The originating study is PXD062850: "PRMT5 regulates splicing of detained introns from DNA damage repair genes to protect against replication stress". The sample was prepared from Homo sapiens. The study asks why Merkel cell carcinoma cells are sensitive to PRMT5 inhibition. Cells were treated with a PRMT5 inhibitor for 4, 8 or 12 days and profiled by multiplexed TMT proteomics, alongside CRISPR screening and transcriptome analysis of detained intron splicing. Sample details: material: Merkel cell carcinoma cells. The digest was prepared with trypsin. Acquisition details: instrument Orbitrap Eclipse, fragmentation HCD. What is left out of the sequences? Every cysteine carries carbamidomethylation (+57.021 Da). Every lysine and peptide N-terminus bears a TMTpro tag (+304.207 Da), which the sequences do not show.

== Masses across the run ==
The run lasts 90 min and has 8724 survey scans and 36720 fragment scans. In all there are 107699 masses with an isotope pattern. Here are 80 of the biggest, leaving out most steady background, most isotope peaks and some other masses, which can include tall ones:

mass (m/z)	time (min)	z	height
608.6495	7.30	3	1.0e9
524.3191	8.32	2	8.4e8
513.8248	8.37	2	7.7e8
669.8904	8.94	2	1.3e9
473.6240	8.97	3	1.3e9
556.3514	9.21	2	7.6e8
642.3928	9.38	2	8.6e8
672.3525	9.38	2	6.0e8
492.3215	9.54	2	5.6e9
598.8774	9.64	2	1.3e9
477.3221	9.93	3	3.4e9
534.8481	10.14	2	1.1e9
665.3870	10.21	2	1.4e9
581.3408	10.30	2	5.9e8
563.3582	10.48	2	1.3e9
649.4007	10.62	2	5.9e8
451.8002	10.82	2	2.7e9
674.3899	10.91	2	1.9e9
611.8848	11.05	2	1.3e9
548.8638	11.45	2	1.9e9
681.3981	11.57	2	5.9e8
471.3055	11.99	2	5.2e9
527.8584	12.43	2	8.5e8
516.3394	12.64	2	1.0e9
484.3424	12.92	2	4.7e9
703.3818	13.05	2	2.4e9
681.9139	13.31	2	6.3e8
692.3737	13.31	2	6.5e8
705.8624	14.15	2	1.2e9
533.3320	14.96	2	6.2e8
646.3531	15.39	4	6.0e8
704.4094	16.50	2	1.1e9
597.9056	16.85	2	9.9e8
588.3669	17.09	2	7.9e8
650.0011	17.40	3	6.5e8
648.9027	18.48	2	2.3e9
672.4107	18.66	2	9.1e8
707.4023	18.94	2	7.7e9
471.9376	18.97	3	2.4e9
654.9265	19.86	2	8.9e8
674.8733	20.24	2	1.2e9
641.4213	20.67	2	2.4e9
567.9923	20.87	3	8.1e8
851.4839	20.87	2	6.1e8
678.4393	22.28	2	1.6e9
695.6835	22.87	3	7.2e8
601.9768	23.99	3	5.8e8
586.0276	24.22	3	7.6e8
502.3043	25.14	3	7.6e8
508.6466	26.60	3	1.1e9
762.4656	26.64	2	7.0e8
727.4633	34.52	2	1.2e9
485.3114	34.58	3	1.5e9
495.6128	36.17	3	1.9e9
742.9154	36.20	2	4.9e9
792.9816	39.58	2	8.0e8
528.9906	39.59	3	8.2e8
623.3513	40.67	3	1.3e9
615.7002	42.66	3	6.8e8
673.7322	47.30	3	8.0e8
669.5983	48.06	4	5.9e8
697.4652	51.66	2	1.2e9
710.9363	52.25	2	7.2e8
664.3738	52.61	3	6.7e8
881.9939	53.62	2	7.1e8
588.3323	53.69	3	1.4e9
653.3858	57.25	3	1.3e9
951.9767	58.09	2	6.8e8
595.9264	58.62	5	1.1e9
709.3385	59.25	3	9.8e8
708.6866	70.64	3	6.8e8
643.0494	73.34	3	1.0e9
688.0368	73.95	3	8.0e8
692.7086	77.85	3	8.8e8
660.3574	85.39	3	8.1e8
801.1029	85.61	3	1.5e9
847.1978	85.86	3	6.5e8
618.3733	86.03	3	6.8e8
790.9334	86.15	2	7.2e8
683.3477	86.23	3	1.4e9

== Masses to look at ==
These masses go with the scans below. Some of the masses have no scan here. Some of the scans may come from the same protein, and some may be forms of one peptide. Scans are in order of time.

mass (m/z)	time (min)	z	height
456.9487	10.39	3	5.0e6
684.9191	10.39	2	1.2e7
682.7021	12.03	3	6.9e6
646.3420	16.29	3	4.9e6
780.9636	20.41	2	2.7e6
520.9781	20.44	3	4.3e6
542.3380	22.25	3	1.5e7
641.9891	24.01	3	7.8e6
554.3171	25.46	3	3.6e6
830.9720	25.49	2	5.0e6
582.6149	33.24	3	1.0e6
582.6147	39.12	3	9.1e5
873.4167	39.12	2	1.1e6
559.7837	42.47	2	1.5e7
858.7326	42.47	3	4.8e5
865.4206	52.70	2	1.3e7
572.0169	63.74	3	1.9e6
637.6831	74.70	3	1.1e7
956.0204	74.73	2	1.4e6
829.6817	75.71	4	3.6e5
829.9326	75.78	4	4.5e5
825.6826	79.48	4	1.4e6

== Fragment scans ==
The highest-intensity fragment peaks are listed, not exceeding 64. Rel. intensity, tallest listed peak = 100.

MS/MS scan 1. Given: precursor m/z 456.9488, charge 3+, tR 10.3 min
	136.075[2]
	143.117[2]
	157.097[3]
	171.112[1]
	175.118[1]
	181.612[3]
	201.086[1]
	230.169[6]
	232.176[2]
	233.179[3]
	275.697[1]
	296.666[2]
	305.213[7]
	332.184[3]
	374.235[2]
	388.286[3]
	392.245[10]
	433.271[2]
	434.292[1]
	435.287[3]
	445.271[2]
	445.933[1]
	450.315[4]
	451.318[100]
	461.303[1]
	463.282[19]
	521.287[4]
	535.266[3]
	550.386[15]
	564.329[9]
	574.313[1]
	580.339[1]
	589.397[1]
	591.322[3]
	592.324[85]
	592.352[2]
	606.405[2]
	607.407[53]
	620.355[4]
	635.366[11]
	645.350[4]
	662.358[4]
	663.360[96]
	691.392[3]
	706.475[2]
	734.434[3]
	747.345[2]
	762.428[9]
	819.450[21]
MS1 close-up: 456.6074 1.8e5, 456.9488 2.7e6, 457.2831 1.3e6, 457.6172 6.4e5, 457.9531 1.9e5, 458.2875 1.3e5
Identified fragments: y1 = 451.318, b4 = 663.360, b3 = 592.324, y3 = 607.407, b6 = 819.450, b2 = 463.282, y2 = 550.386, a4 = 635.366, b1 = 392.245, b5 = 762.428, a3 = 564.329, tag ion = 305.213, b4-H2O = 645.350, internal-VG = 157.097, a5 = 734.434, a2 = 435.287, y4 = 706.475, internal-AV-CO = 143.117, b2-H2O = 445.271, y3-H2O = 589.397, y1-NH3 = 434.292, internal-AE = 201.086, y2++ = 275.697, internal-AV = 171.112, b3-H2O = 574.313
Likeliest peptide: SAEAVGVK (prob. 0.99)

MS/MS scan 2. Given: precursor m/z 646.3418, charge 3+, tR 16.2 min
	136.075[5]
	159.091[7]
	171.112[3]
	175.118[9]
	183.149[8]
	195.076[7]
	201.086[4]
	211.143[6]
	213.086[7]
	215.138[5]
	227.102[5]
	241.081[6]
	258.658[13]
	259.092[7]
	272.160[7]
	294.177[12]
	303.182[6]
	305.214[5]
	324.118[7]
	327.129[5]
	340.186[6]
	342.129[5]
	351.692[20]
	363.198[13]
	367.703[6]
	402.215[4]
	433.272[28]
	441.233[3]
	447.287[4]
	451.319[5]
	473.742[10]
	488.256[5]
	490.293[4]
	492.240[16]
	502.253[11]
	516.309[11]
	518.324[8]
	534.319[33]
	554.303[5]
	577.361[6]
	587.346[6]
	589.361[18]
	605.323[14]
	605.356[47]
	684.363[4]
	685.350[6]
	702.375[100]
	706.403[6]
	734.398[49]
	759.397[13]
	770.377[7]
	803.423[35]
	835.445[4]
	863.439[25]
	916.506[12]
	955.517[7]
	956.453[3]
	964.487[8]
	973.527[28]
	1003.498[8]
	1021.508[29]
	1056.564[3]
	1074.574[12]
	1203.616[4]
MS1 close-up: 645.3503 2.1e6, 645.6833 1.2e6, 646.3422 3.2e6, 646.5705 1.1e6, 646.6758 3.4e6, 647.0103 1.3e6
Identified fragments: y6 = 702.375, b4 = 734.398, b3 = 605.356, y7 = 803.423, b2 = 534.319, b7 = 1021.508, y9 = 973.527, b1 = 433.272, b5 = 863.439, y6++ = 351.692, y4 = 492.240, y5 = 605.323, y3 = 363.198, y10 = 1074.574, y8 = 916.506, y14+++ = 502.253, b2-H2O = 516.309, y1 = 175.118, b6 = 964.487, internal-PL-CO = 183.149, b7-H2O = 1003.498, internal-EE = 259.092, y9-H2O = 955.517, internal-TGL = 272.160, a3 = 577.361, internal-PLE = 340.186, a4 = 706.403, b3-H2O = 587.346, internal-EE-H2O = 241.081, y6-NH3 = 685.350, internal-PL = 211.143, internal-LT = 215.138, tag ion = 305.214, y11 = 1203.616, a5 = 835.445, y7++ = 402.215, y6-H2O = 684.363, internal-AE = 201.086, internal-GL = 171.112, internal-TPLE = 441.233, y10-H2O = 1056.564
Likeliest peptide: QTAEETGLTPLETSR (prob. 0.99)

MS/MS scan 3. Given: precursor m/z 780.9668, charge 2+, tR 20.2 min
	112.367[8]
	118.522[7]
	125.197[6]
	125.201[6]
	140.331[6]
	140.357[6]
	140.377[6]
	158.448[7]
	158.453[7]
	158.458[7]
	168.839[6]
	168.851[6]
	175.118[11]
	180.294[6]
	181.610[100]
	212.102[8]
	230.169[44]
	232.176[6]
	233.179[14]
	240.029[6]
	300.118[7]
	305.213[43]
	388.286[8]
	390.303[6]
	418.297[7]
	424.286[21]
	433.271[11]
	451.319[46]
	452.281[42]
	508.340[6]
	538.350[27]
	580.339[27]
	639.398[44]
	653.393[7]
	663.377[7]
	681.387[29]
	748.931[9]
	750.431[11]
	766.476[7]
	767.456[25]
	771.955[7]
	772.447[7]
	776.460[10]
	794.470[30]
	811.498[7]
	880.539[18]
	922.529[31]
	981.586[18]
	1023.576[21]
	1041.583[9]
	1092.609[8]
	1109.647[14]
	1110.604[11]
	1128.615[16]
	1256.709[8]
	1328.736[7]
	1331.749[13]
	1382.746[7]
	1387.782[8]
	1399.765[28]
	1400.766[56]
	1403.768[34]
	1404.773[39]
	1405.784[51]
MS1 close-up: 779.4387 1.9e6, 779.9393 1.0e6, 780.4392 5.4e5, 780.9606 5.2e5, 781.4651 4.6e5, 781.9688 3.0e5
Identified fragments: y1 = 451.319, y3 = 639.398, tag ion = 305.213, b1 = 452.281, b5 = 922.529, b4 = 794.470, b3 = 681.387, b2 = 580.339, y2 = 538.350, y4 = 767.456, b6 = 1023.576, a1 = 424.286, y6 = 981.586, y5 = 880.539, y7 = 1109.647, b7 = 1110.604, y4-NH3 = 750.431, b4-H2O = 776.460, parent-H2O++ = 771.955, a4 = 766.476, b3-H2O = 663.377, a3 = 653.393, parent-NH3++ = 772.447
Likeliest peptide: FQTLQTSK (prob. 0.99)

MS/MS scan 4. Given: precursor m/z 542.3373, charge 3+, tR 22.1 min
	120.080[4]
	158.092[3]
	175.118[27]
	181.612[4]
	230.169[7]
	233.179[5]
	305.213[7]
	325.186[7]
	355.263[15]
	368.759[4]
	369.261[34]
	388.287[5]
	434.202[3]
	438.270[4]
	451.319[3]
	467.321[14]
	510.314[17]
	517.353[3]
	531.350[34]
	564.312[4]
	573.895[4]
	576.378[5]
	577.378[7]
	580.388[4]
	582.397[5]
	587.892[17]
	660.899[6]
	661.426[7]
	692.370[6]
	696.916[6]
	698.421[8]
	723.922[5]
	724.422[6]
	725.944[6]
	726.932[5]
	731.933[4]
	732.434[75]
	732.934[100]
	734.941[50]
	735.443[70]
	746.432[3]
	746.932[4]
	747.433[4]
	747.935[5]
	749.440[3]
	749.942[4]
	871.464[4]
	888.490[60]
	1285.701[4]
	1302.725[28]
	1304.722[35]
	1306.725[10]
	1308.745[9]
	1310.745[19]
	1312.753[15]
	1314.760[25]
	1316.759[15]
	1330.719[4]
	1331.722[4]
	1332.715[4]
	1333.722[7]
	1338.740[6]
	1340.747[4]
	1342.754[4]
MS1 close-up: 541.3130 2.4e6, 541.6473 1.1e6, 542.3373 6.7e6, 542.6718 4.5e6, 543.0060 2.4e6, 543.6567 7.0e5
Identified fragments: y7 = 888.490, b1++ = 369.261, b4++ = 531.350, y1 = 175.118, b5++ = 587.892, b3++ = 467.321, internal-PVQ = 325.186, b6++ = 661.426, tag ion = 305.213, y5 = 692.370, b7++ = 725.944, y7-NH3 = 871.464, y4 = 564.312, imm(F) = 120.080, internal-PVQI = 438.270, y3-NH3 = 434.202, y1-NH3 = 158.092
Likeliest peptide: KPVQIFER (prob. 0.99)

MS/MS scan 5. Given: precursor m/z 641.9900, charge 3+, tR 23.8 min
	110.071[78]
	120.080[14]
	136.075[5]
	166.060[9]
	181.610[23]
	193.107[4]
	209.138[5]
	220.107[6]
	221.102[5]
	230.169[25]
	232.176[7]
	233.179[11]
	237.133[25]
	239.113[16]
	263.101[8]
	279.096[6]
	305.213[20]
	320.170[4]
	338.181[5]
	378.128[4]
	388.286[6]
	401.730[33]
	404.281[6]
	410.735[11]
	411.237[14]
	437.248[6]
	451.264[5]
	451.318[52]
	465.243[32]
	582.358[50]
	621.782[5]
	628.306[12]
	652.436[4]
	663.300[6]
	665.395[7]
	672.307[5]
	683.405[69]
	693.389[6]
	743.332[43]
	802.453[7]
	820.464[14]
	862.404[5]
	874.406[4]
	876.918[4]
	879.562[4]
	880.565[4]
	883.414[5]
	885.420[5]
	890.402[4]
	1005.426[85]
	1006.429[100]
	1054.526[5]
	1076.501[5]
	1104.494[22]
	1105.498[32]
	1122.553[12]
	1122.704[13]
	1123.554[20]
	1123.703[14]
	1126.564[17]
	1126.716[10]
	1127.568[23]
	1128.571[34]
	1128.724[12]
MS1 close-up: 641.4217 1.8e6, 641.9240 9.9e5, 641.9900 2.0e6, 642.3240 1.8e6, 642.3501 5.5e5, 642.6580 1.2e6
Identified fragments: b5 M+1 = 1006.429, b5 = 1005.426, imm(H) = 110.071, y3 = 683.405, y1 = 451.318, y2 = 582.358, b3 = 743.332, y4-H2O++ = 401.730, b1 = 465.243, internal-VH = 237.133, b6 = 1104.494, tag ion = 305.213, internal-HT = 239.113, y4 = 820.464, imm(F) = 120.080, b2 = 628.306, y4++ = 410.735, internal-DF = 263.101, y3-H2O = 665.395, y4-H2O = 802.453, a1 = 437.248, internal-YD = 279.096, internal-VH-CO = 209.138, internal-VHT = 338.181, internal-HT-H2O = 221.102, y5-H2O++ = 451.264, imm(Y) = 136.075, a6 = 1076.501, a4 = 862.404, internal-VHT-H2O = 320.170, b4 = 890.402, internal-DFD = 378.128
Likeliest peptide: CYDFDVHTMK (prob. 0.99)

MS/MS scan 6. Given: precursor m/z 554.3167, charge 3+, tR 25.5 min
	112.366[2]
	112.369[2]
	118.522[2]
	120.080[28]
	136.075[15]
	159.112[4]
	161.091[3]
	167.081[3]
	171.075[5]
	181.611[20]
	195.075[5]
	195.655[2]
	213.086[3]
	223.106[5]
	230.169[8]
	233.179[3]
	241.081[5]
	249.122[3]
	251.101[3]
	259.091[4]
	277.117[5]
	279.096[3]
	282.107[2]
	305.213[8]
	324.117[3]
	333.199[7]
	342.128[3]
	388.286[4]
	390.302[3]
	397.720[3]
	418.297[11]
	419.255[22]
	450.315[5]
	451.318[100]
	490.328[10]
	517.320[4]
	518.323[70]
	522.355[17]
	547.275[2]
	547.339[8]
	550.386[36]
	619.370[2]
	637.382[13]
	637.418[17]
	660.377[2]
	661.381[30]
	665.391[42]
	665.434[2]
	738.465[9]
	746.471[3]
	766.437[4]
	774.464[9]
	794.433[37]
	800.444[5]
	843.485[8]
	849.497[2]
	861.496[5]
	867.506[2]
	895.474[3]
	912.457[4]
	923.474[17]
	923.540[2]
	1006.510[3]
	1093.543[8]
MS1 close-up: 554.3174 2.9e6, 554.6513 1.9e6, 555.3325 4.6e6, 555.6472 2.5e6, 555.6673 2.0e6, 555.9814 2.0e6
Identified fragments: y1 = 451.318, b2 = 518.323, b3 = 665.391, b4 = 794.433, y2 = 550.386, imm(F) = 120.080, b1 = 419.255, y3 = 637.418, b5 = 923.474, a2 = 490.328, y4 = 738.465, tag ion = 305.213, b7-H2O = 1093.543, internal-FE = 277.117, internal-EE-H2O = 241.081, internal-EE = 259.091, a4 = 766.437, b6-H2O = 1006.510, a5 = 895.474, internal-FE-CO = 249.122, y5 = 867.506, y5-H2O = 849.497
Likeliest peptide: NVFEETSVK (prob. 0.99)

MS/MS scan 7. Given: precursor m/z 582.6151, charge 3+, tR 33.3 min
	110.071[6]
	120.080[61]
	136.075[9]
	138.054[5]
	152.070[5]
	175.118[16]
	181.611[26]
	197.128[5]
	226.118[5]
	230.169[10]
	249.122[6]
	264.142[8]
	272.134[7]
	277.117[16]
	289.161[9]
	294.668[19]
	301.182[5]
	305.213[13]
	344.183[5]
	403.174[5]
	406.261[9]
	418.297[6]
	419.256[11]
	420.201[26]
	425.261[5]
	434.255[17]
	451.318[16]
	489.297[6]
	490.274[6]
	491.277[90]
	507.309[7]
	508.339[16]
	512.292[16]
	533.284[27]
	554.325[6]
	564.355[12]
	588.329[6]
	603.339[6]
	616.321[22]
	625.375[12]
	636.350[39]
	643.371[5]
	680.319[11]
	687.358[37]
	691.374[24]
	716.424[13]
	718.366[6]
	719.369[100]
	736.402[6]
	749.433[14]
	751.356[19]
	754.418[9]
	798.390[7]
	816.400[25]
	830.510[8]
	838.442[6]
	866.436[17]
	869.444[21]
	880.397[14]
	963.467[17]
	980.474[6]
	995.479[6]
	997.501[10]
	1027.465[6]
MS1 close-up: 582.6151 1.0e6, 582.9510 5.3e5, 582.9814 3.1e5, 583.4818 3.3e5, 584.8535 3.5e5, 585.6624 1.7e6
Identified fragments: b4 = 719.369, b2 = 491.277, imm(F) = 120.080, y6-CH4SO = 687.358, y4 = 533.284, y3 = 420.201, y7-CH4SO = 816.400, a4 = 691.374, y5-CH4SO = 616.321, y6 = 751.356, b1 = 434.255, y8-CH4SO = 963.467, b5 = 866.436, y1 = 175.118, internal-FE = 277.117, y7 = 880.397, tag ion = 305.213, y5 = 680.319, a1 = 406.261, y2 = 289.161, y2-NH3 = 272.134, b6 = 995.479, b3 = 588.329, a5 = 838.442, y8 = 1027.465, internal-FE-CO = 249.122, y3-NH3 = 403.174
Likeliest peptide: EGPMFEAM[Oxidation]IMNR (prob. 0.99)

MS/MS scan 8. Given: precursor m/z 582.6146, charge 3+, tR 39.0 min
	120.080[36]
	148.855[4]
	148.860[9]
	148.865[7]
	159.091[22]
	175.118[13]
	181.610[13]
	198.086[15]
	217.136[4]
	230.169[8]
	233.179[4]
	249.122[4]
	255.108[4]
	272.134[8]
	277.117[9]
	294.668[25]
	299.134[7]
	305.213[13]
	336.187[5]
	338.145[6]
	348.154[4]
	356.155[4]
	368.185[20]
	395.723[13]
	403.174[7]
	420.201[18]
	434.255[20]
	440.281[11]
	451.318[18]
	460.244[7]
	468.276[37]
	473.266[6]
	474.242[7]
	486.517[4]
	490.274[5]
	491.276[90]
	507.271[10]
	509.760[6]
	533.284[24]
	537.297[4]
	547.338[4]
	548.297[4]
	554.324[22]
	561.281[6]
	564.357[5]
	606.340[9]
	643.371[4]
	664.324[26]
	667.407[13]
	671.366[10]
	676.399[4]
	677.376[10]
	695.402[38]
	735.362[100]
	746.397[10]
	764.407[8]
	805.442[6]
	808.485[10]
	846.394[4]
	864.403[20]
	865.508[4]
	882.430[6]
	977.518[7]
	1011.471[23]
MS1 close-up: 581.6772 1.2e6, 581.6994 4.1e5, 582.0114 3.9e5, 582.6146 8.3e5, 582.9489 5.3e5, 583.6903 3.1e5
Same precursor as scan 7, but 6 min later. A modification may sit on another residue here, which would move the fragments between the two sites. Shared peaks include scan 7's b1, b2, y1, y3 and y4.
Identified fragments: b4 = 735.362, b2 = 491.276, imm(F) = 120.080, y5 = 664.324, y4 = 533.284, b6 = 1011.471, y6++ = 368.185, b1 = 434.255, y7 = 864.403, y3 = 420.201, y1 = 175.118, tag ion = 305.213, b4-CH4SO = 671.366, internal-FE = 277.117, y2-NH3 = 272.134, y3-NH3 = 403.174, parent-CH4SO+++ = 561.281, b2-H2O = 473.266, b5 = 882.430, internal-FEA = 348.154, internal-FE-CO = 249.122, y7-H2O = 846.394
Likeliest peptide: EGPM[Oxidation]FEAMIMNR (prob. 0.99)

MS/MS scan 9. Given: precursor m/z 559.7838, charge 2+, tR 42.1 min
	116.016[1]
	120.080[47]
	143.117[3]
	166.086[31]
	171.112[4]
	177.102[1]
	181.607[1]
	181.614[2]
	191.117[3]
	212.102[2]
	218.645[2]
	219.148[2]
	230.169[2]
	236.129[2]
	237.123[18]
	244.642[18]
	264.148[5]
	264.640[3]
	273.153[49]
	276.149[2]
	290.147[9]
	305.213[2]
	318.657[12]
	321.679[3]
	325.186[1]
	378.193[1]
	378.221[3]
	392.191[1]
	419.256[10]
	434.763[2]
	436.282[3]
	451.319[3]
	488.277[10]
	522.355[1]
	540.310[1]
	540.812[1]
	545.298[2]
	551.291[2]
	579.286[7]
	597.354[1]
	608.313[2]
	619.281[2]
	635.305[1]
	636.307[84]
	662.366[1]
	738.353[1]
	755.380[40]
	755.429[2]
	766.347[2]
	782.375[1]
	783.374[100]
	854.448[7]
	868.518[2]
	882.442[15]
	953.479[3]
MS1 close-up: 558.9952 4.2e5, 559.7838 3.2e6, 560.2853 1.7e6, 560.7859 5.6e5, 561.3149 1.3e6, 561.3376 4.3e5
Identified fragments: b4 = 783.374, b3 = 636.307, imm(F) = 120.080, a4 = 755.380, y1 = 166.086, y2 = 237.123, b5 = 882.442, b1 = 419.256, b2 = 579.286, a5 = 854.448, internal-VA = 171.112, internal-VA-CO = 143.117, b6 = 953.479, a3 = 608.313, tag ion = 305.213, a2 = 551.291, b3-NH3 = 619.281, b4-NH3 = 766.347
Likeliest peptide: NCGFVAF (prob. 0.99)

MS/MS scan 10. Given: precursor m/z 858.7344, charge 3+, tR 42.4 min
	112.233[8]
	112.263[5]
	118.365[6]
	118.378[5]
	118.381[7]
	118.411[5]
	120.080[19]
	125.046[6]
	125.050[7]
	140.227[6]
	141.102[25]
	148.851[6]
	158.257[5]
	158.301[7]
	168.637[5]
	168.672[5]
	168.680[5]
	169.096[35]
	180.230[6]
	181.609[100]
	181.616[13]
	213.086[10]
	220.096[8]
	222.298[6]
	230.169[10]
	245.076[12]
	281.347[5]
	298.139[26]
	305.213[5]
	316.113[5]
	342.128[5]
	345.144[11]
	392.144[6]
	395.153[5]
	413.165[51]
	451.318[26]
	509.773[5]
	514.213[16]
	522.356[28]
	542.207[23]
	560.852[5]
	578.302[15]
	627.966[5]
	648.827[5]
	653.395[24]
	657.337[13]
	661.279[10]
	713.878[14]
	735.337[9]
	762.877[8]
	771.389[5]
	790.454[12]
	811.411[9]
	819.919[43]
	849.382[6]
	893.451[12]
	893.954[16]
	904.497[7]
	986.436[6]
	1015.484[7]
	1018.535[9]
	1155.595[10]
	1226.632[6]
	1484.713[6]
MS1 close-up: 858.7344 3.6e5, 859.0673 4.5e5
Identified fragments: none made
Likeliest peptide: not identified

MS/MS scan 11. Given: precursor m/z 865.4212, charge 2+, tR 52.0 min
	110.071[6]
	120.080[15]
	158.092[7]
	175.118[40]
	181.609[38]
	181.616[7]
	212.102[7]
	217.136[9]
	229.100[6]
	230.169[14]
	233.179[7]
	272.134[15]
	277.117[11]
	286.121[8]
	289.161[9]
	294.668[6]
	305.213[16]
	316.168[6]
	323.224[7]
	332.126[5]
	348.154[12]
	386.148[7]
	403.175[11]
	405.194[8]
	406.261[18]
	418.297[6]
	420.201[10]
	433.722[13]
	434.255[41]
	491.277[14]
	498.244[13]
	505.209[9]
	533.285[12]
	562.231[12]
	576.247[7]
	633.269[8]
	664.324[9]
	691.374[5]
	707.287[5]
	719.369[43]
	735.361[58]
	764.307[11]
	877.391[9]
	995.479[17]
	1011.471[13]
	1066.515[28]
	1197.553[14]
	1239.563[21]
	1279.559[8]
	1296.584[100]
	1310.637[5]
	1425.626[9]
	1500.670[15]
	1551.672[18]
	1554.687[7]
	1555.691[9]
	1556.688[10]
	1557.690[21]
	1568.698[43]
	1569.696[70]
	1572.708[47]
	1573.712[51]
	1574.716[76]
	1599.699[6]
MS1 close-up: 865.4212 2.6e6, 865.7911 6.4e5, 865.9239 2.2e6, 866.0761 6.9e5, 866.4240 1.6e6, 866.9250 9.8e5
Relative to scan 8, this peptide measures about 15.99 Da lighter. Recurring here: scan 8's b1, b2, y1, y3, y4 and y5. Moved by the same mass: scan 8's b4 to 719.369, b6 to 995.479.
Identified fragments: y11 = 1296.584, y6 = 735.361, b4 = 719.369, b1 = 434.255, y1 = 175.118, b7 = 1066.515, y10 = 1239.563, a1 = 406.261, b6 = 995.479, tag ion = 305.213, imm(F) = 120.080, y2-NH3 = 272.134, b8 = 1197.553, b2 = 491.277, y8 = 1011.471, y4 = 533.285, internal-FEA = 348.154, internal-FE = 277.117, y3-NH3 = 403.175, y3 = 420.201, internal-PMFE = 505.209, y5 = 664.324, y2 = 289.161, y11-NH3 = 1279.559, internal-GPM = 286.121, y1-NH3 = 158.092, internal-PMFEA = 576.247, internal-PM = 229.100, internal-AMI = 316.168, b9 = 1310.637, internal-PMFEAM = 707.287, internal-EAM = 332.126, a4 = 691.374
Likeliest peptide: EGPMFEAMIMNR (prob. 0.99)

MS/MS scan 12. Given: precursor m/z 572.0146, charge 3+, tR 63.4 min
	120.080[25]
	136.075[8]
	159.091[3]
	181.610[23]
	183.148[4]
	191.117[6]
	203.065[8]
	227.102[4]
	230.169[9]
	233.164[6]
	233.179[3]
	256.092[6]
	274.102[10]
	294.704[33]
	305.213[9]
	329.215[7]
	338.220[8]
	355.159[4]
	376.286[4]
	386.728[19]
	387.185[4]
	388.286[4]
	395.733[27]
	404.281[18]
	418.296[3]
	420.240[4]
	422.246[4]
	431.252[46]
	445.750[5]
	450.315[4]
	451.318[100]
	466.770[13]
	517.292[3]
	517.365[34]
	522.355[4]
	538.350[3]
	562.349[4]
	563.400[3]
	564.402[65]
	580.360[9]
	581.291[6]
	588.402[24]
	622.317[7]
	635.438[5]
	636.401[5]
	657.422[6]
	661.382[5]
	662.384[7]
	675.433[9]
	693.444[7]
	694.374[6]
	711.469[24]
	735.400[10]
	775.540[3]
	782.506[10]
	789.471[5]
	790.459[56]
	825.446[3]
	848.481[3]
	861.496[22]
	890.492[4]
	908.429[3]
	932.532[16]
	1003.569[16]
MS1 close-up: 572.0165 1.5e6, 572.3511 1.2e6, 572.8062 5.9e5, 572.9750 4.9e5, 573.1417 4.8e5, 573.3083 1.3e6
Identified fragments: y1 = 451.318, y2 = 564.402, b5 = 790.459, b2 = 517.365, imm(F) = 120.080, y3 = 711.469, b3 = 588.402, b6 = 861.496, b1 = 404.281, b8 = 1003.569, b7 = 932.532, internal-ASD = 274.102, y4 = 782.506, tag ion = 305.213, b4 = 675.433, internal-SD = 203.065, b4-H2O = 657.422, internal-ASD-H2O = 256.092, internal-LASD = 387.185, a1 = 376.286
Likeliest peptide: VLASDAAAFLK (prob. 0.99)

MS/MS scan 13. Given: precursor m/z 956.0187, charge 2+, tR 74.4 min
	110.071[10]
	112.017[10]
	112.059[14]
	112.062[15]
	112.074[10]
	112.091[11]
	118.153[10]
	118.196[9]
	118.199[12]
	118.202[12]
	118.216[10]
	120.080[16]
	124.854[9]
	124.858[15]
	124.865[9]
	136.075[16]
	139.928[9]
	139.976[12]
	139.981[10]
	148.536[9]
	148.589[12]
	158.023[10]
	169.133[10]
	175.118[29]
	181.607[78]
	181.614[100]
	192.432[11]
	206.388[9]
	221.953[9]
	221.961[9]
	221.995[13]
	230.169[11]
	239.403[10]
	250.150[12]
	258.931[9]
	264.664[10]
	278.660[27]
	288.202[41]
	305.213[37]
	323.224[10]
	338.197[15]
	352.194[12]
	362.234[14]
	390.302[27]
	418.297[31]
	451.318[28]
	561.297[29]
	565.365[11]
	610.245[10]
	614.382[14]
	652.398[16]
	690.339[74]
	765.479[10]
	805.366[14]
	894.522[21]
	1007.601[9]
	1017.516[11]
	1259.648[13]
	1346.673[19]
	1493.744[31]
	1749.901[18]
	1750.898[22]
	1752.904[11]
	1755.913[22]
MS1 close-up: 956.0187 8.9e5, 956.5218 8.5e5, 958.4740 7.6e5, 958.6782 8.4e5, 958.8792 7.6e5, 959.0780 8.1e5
Identified fragments: y6 = 690.339, y2 = 288.202, tag ion = 305.213, y13 = 1493.744, b1 = 418.297, y1 = 175.118, y5 = 561.297, a1 = 390.302, b5 = 894.522, y12 = 1346.673, imm(F) = 120.080, b3 = 652.398, y7 = 805.366, y11 = 1259.648, y9 = 1017.516, b2 = 565.365, b4 = 765.479, b6 = 1007.601
Likeliest peptide: LFSLELVDESGEIR (prob. 0.99)

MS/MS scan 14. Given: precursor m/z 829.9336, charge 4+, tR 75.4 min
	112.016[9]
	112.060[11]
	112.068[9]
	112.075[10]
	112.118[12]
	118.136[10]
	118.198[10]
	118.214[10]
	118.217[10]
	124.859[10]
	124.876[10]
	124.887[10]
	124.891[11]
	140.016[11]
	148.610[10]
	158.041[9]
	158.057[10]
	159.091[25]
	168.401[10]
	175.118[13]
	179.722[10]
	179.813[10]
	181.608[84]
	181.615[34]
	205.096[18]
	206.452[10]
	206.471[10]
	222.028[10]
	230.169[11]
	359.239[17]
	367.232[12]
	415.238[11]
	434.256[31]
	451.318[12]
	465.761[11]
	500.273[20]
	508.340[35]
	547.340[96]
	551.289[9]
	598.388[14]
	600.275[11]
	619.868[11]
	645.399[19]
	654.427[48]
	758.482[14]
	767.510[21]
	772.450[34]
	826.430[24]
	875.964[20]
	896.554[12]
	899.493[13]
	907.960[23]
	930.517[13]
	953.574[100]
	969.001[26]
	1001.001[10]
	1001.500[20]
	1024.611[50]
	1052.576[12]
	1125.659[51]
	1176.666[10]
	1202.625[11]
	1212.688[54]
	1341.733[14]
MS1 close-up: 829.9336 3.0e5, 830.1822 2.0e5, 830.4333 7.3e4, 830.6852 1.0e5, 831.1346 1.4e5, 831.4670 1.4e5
Identified fragments: b2 = 547.340, y2 = 508.340, b4 = 772.450, b1 = 434.256, y13-CH4SO++ = 969.001, imm(W) = 159.091, y11++ = 826.430, y12++ = 907.960, y12-CH4SO++ = 875.964, y13++ M+1 = 1001.500, y3 = 645.399, y4 = 758.482, b6 = 930.517, y6 = 1052.576, y1 = 451.318, b9 = 1202.625, y13++ = 1001.001, y11+++ = 551.289
Likeliest peptide: ELPQGTSGQLWYYGEHLFM[Oxidation]LHGK picked at isotope +1 (prob. 0.99)

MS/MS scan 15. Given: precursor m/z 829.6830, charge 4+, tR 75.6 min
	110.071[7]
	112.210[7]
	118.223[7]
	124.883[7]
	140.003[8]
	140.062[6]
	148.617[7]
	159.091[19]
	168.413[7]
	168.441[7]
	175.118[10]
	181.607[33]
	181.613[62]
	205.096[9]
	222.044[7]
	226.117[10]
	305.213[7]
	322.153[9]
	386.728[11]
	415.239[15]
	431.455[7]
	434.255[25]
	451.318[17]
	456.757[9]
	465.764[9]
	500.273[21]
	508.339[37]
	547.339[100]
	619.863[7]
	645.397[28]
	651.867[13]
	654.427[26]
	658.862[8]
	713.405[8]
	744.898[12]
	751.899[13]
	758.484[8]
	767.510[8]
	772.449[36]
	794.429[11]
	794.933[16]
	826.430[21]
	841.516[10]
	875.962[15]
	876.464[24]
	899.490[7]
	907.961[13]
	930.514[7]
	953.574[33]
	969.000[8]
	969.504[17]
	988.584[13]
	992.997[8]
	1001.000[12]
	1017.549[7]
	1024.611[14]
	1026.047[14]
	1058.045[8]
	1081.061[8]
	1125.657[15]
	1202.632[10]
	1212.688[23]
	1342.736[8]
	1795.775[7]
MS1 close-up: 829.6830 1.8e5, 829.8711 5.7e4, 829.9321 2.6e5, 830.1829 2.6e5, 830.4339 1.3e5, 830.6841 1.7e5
Identified fragments: b2 = 547.339, y2 = 508.339, b4 = 772.449, y3 = 645.397, b1 = 434.255, y12-CH4SO++ M+1 = 876.464, y11++ = 826.430, imm(W) = 159.091, y13-CH4SO++ M+1 = 969.504, y1 = 451.318, y11-CH4SO++ M+1 = 794.933, y12-CH4SO++ = 875.962, y6-CH4SO = 988.584, y8++ = 651.867, y12++ = 907.961, y13++ = 1001.000, y10++ = 744.898, y11-CH4SO++ = 794.429, b9 = 1202.632, y5-CH4SO = 841.516, y4 = 758.484, y13-CH4SO++ = 969.000, b6 = 930.514, tag ion = 305.213, imm(H) = 110.071, y8-CH4SO++ = 619.863, b7 = 1017.549
Likeliest peptide: ELPQGTSGQLWYYGEHLFM[Oxidation]LHGK (prob. 0.99)

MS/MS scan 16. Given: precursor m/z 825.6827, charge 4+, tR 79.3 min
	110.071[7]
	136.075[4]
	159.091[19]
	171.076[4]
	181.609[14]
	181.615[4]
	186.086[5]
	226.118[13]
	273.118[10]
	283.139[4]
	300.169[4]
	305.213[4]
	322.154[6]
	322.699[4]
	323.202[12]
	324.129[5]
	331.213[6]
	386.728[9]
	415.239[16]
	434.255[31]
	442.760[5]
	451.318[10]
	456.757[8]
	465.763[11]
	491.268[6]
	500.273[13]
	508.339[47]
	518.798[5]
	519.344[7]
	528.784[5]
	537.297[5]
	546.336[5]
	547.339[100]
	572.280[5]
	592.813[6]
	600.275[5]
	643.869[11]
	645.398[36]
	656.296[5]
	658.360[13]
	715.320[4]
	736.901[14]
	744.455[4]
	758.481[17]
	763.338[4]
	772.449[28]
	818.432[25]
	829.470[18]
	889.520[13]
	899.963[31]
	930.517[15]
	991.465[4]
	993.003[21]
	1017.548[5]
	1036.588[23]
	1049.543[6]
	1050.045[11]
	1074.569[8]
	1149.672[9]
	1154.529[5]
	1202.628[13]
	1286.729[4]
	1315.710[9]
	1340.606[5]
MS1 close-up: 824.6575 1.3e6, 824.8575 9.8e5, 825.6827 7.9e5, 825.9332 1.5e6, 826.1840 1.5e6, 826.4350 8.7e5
Relative to scan 15, this peptide measures about 16.00 Da lighter. The peaks in common include scan 15's b4, b6, b7, b9, y1, y2, y3 and y4. Shifted by that mass, divided by the ion's charge: scan 15's y8++ to 643.869, y10++ to 736.901, y11++ to 818.432, y12++ to 899.963, y13++ to 993.003.
Identified fragments: b2 = 547.339, y2 = 508.339, y3 = 645.398, b1 = 434.255, y12++ = 899.963, b4 = 772.449, y11++ = 818.432, y6 = 1036.588, y13++ = 993.003, imm(W) = 159.091, b5 = 829.470, y4 = 758.481, b6 = 930.517, y10++ = 736.901, internal-PQ = 226.118, b9 = 1202.628, y5 = 889.520, y3++ = 323.202, y8++ = 643.869, y14++ M+1 = 1050.045, y1 = 451.318, internal-SGQ = 273.118, b10 = 1315.710, y7 = 1149.672, b8 = 1074.569, imm(H) = 110.071, a2 = 519.344, y14++ = 1049.543, y6++ = 518.798, internal-QG = 186.086, internal-GEH = 324.129, b7 = 1017.548, internal-LW = 300.169, internal-PQG = 283.139, imm(Y) = 136.075, a4 = 744.455, y8 = 1286.729, tag ion = 305.213
Likeliest peptide: ELPQGTSGQLWYYGEHLFMLHGK (prob. 0.99)

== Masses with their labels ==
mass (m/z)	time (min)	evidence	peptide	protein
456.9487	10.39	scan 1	SAEAVGVK	RPA1
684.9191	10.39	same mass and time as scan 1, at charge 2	SAEAVGVK	RPA1
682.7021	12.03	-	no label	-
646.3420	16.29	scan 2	QTAEETGLTPLETSR	CDC16
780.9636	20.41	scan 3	FQTLQTSK	NOL11
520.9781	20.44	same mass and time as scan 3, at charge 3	FQTLQTSK	NOL11
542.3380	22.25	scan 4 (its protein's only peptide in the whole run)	KPVQIFER	DGUOK (rests on one peptide)
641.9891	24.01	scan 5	CYDFDVHTMK	CDC16
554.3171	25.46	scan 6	NVFEETSVK	EPS15
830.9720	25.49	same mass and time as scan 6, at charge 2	NVFEETSVK	EPS15
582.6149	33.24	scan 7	EGPMFEAM[Oxidation]IMNR	U2SURP
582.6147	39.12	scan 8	EGPM[Oxidation]FEAMIMNR	U2SURP
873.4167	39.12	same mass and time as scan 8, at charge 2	EGPM[Oxidation]FEAMIMNR	U2SURP
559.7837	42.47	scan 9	NCGFVAF	U2SURP
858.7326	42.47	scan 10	no label	-
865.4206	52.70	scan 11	EGPMFEAMIMNR	U2SURP
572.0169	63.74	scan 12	VLASDAAAFLK	EPS15
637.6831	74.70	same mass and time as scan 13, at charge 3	LFSLELVDESGEIR	RPA1
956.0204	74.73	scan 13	LFSLELVDESGEIR	RPA1
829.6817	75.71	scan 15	ELPQGTSGQLWYYGEHLFM[Oxidation]LHGK	NOL11
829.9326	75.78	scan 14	ELPQGTSGQLWYYGEHLFM[Oxidation]LHGK picked at isotope +1	NOL11
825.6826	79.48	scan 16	ELPQGTSGQLWYYGEHLFMLHGK	NOL11

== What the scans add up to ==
- Scans 1 and 13: 2 peptides of Replication protein A 70 kDa DNA-binding subunit (RPA1, P27694). These scans cover residues 104-111 and 221-234 of its 616 residues.
- Scans 2 and 5: 2 peptides of Cell division cycle protein 16 homolog (CDC16, Q13042). These scans cover residues 544-553 and 573-587 of its 620 residues.
- Scans 3, 14, 15 and 16: 2 peptides of Nucleolar protein 11 (NOL11, Q9H8H0). These scans cover residues 294-324 of its 719 residues.
- Scans 6 and 12: 2 peptides of Epidermal growth factor receptor substrate 15 (EPS15, P42566). These scans cover residues 34-44 and 755-763 of its 896 residues.
- Scans 7, 8, 9 and 11: 2 peptides of U2 snRNP-associated SURP motif-containing protein (U2SURP, O15042). These scans cover residues 319-325 and 441-452 of its 1029 residues.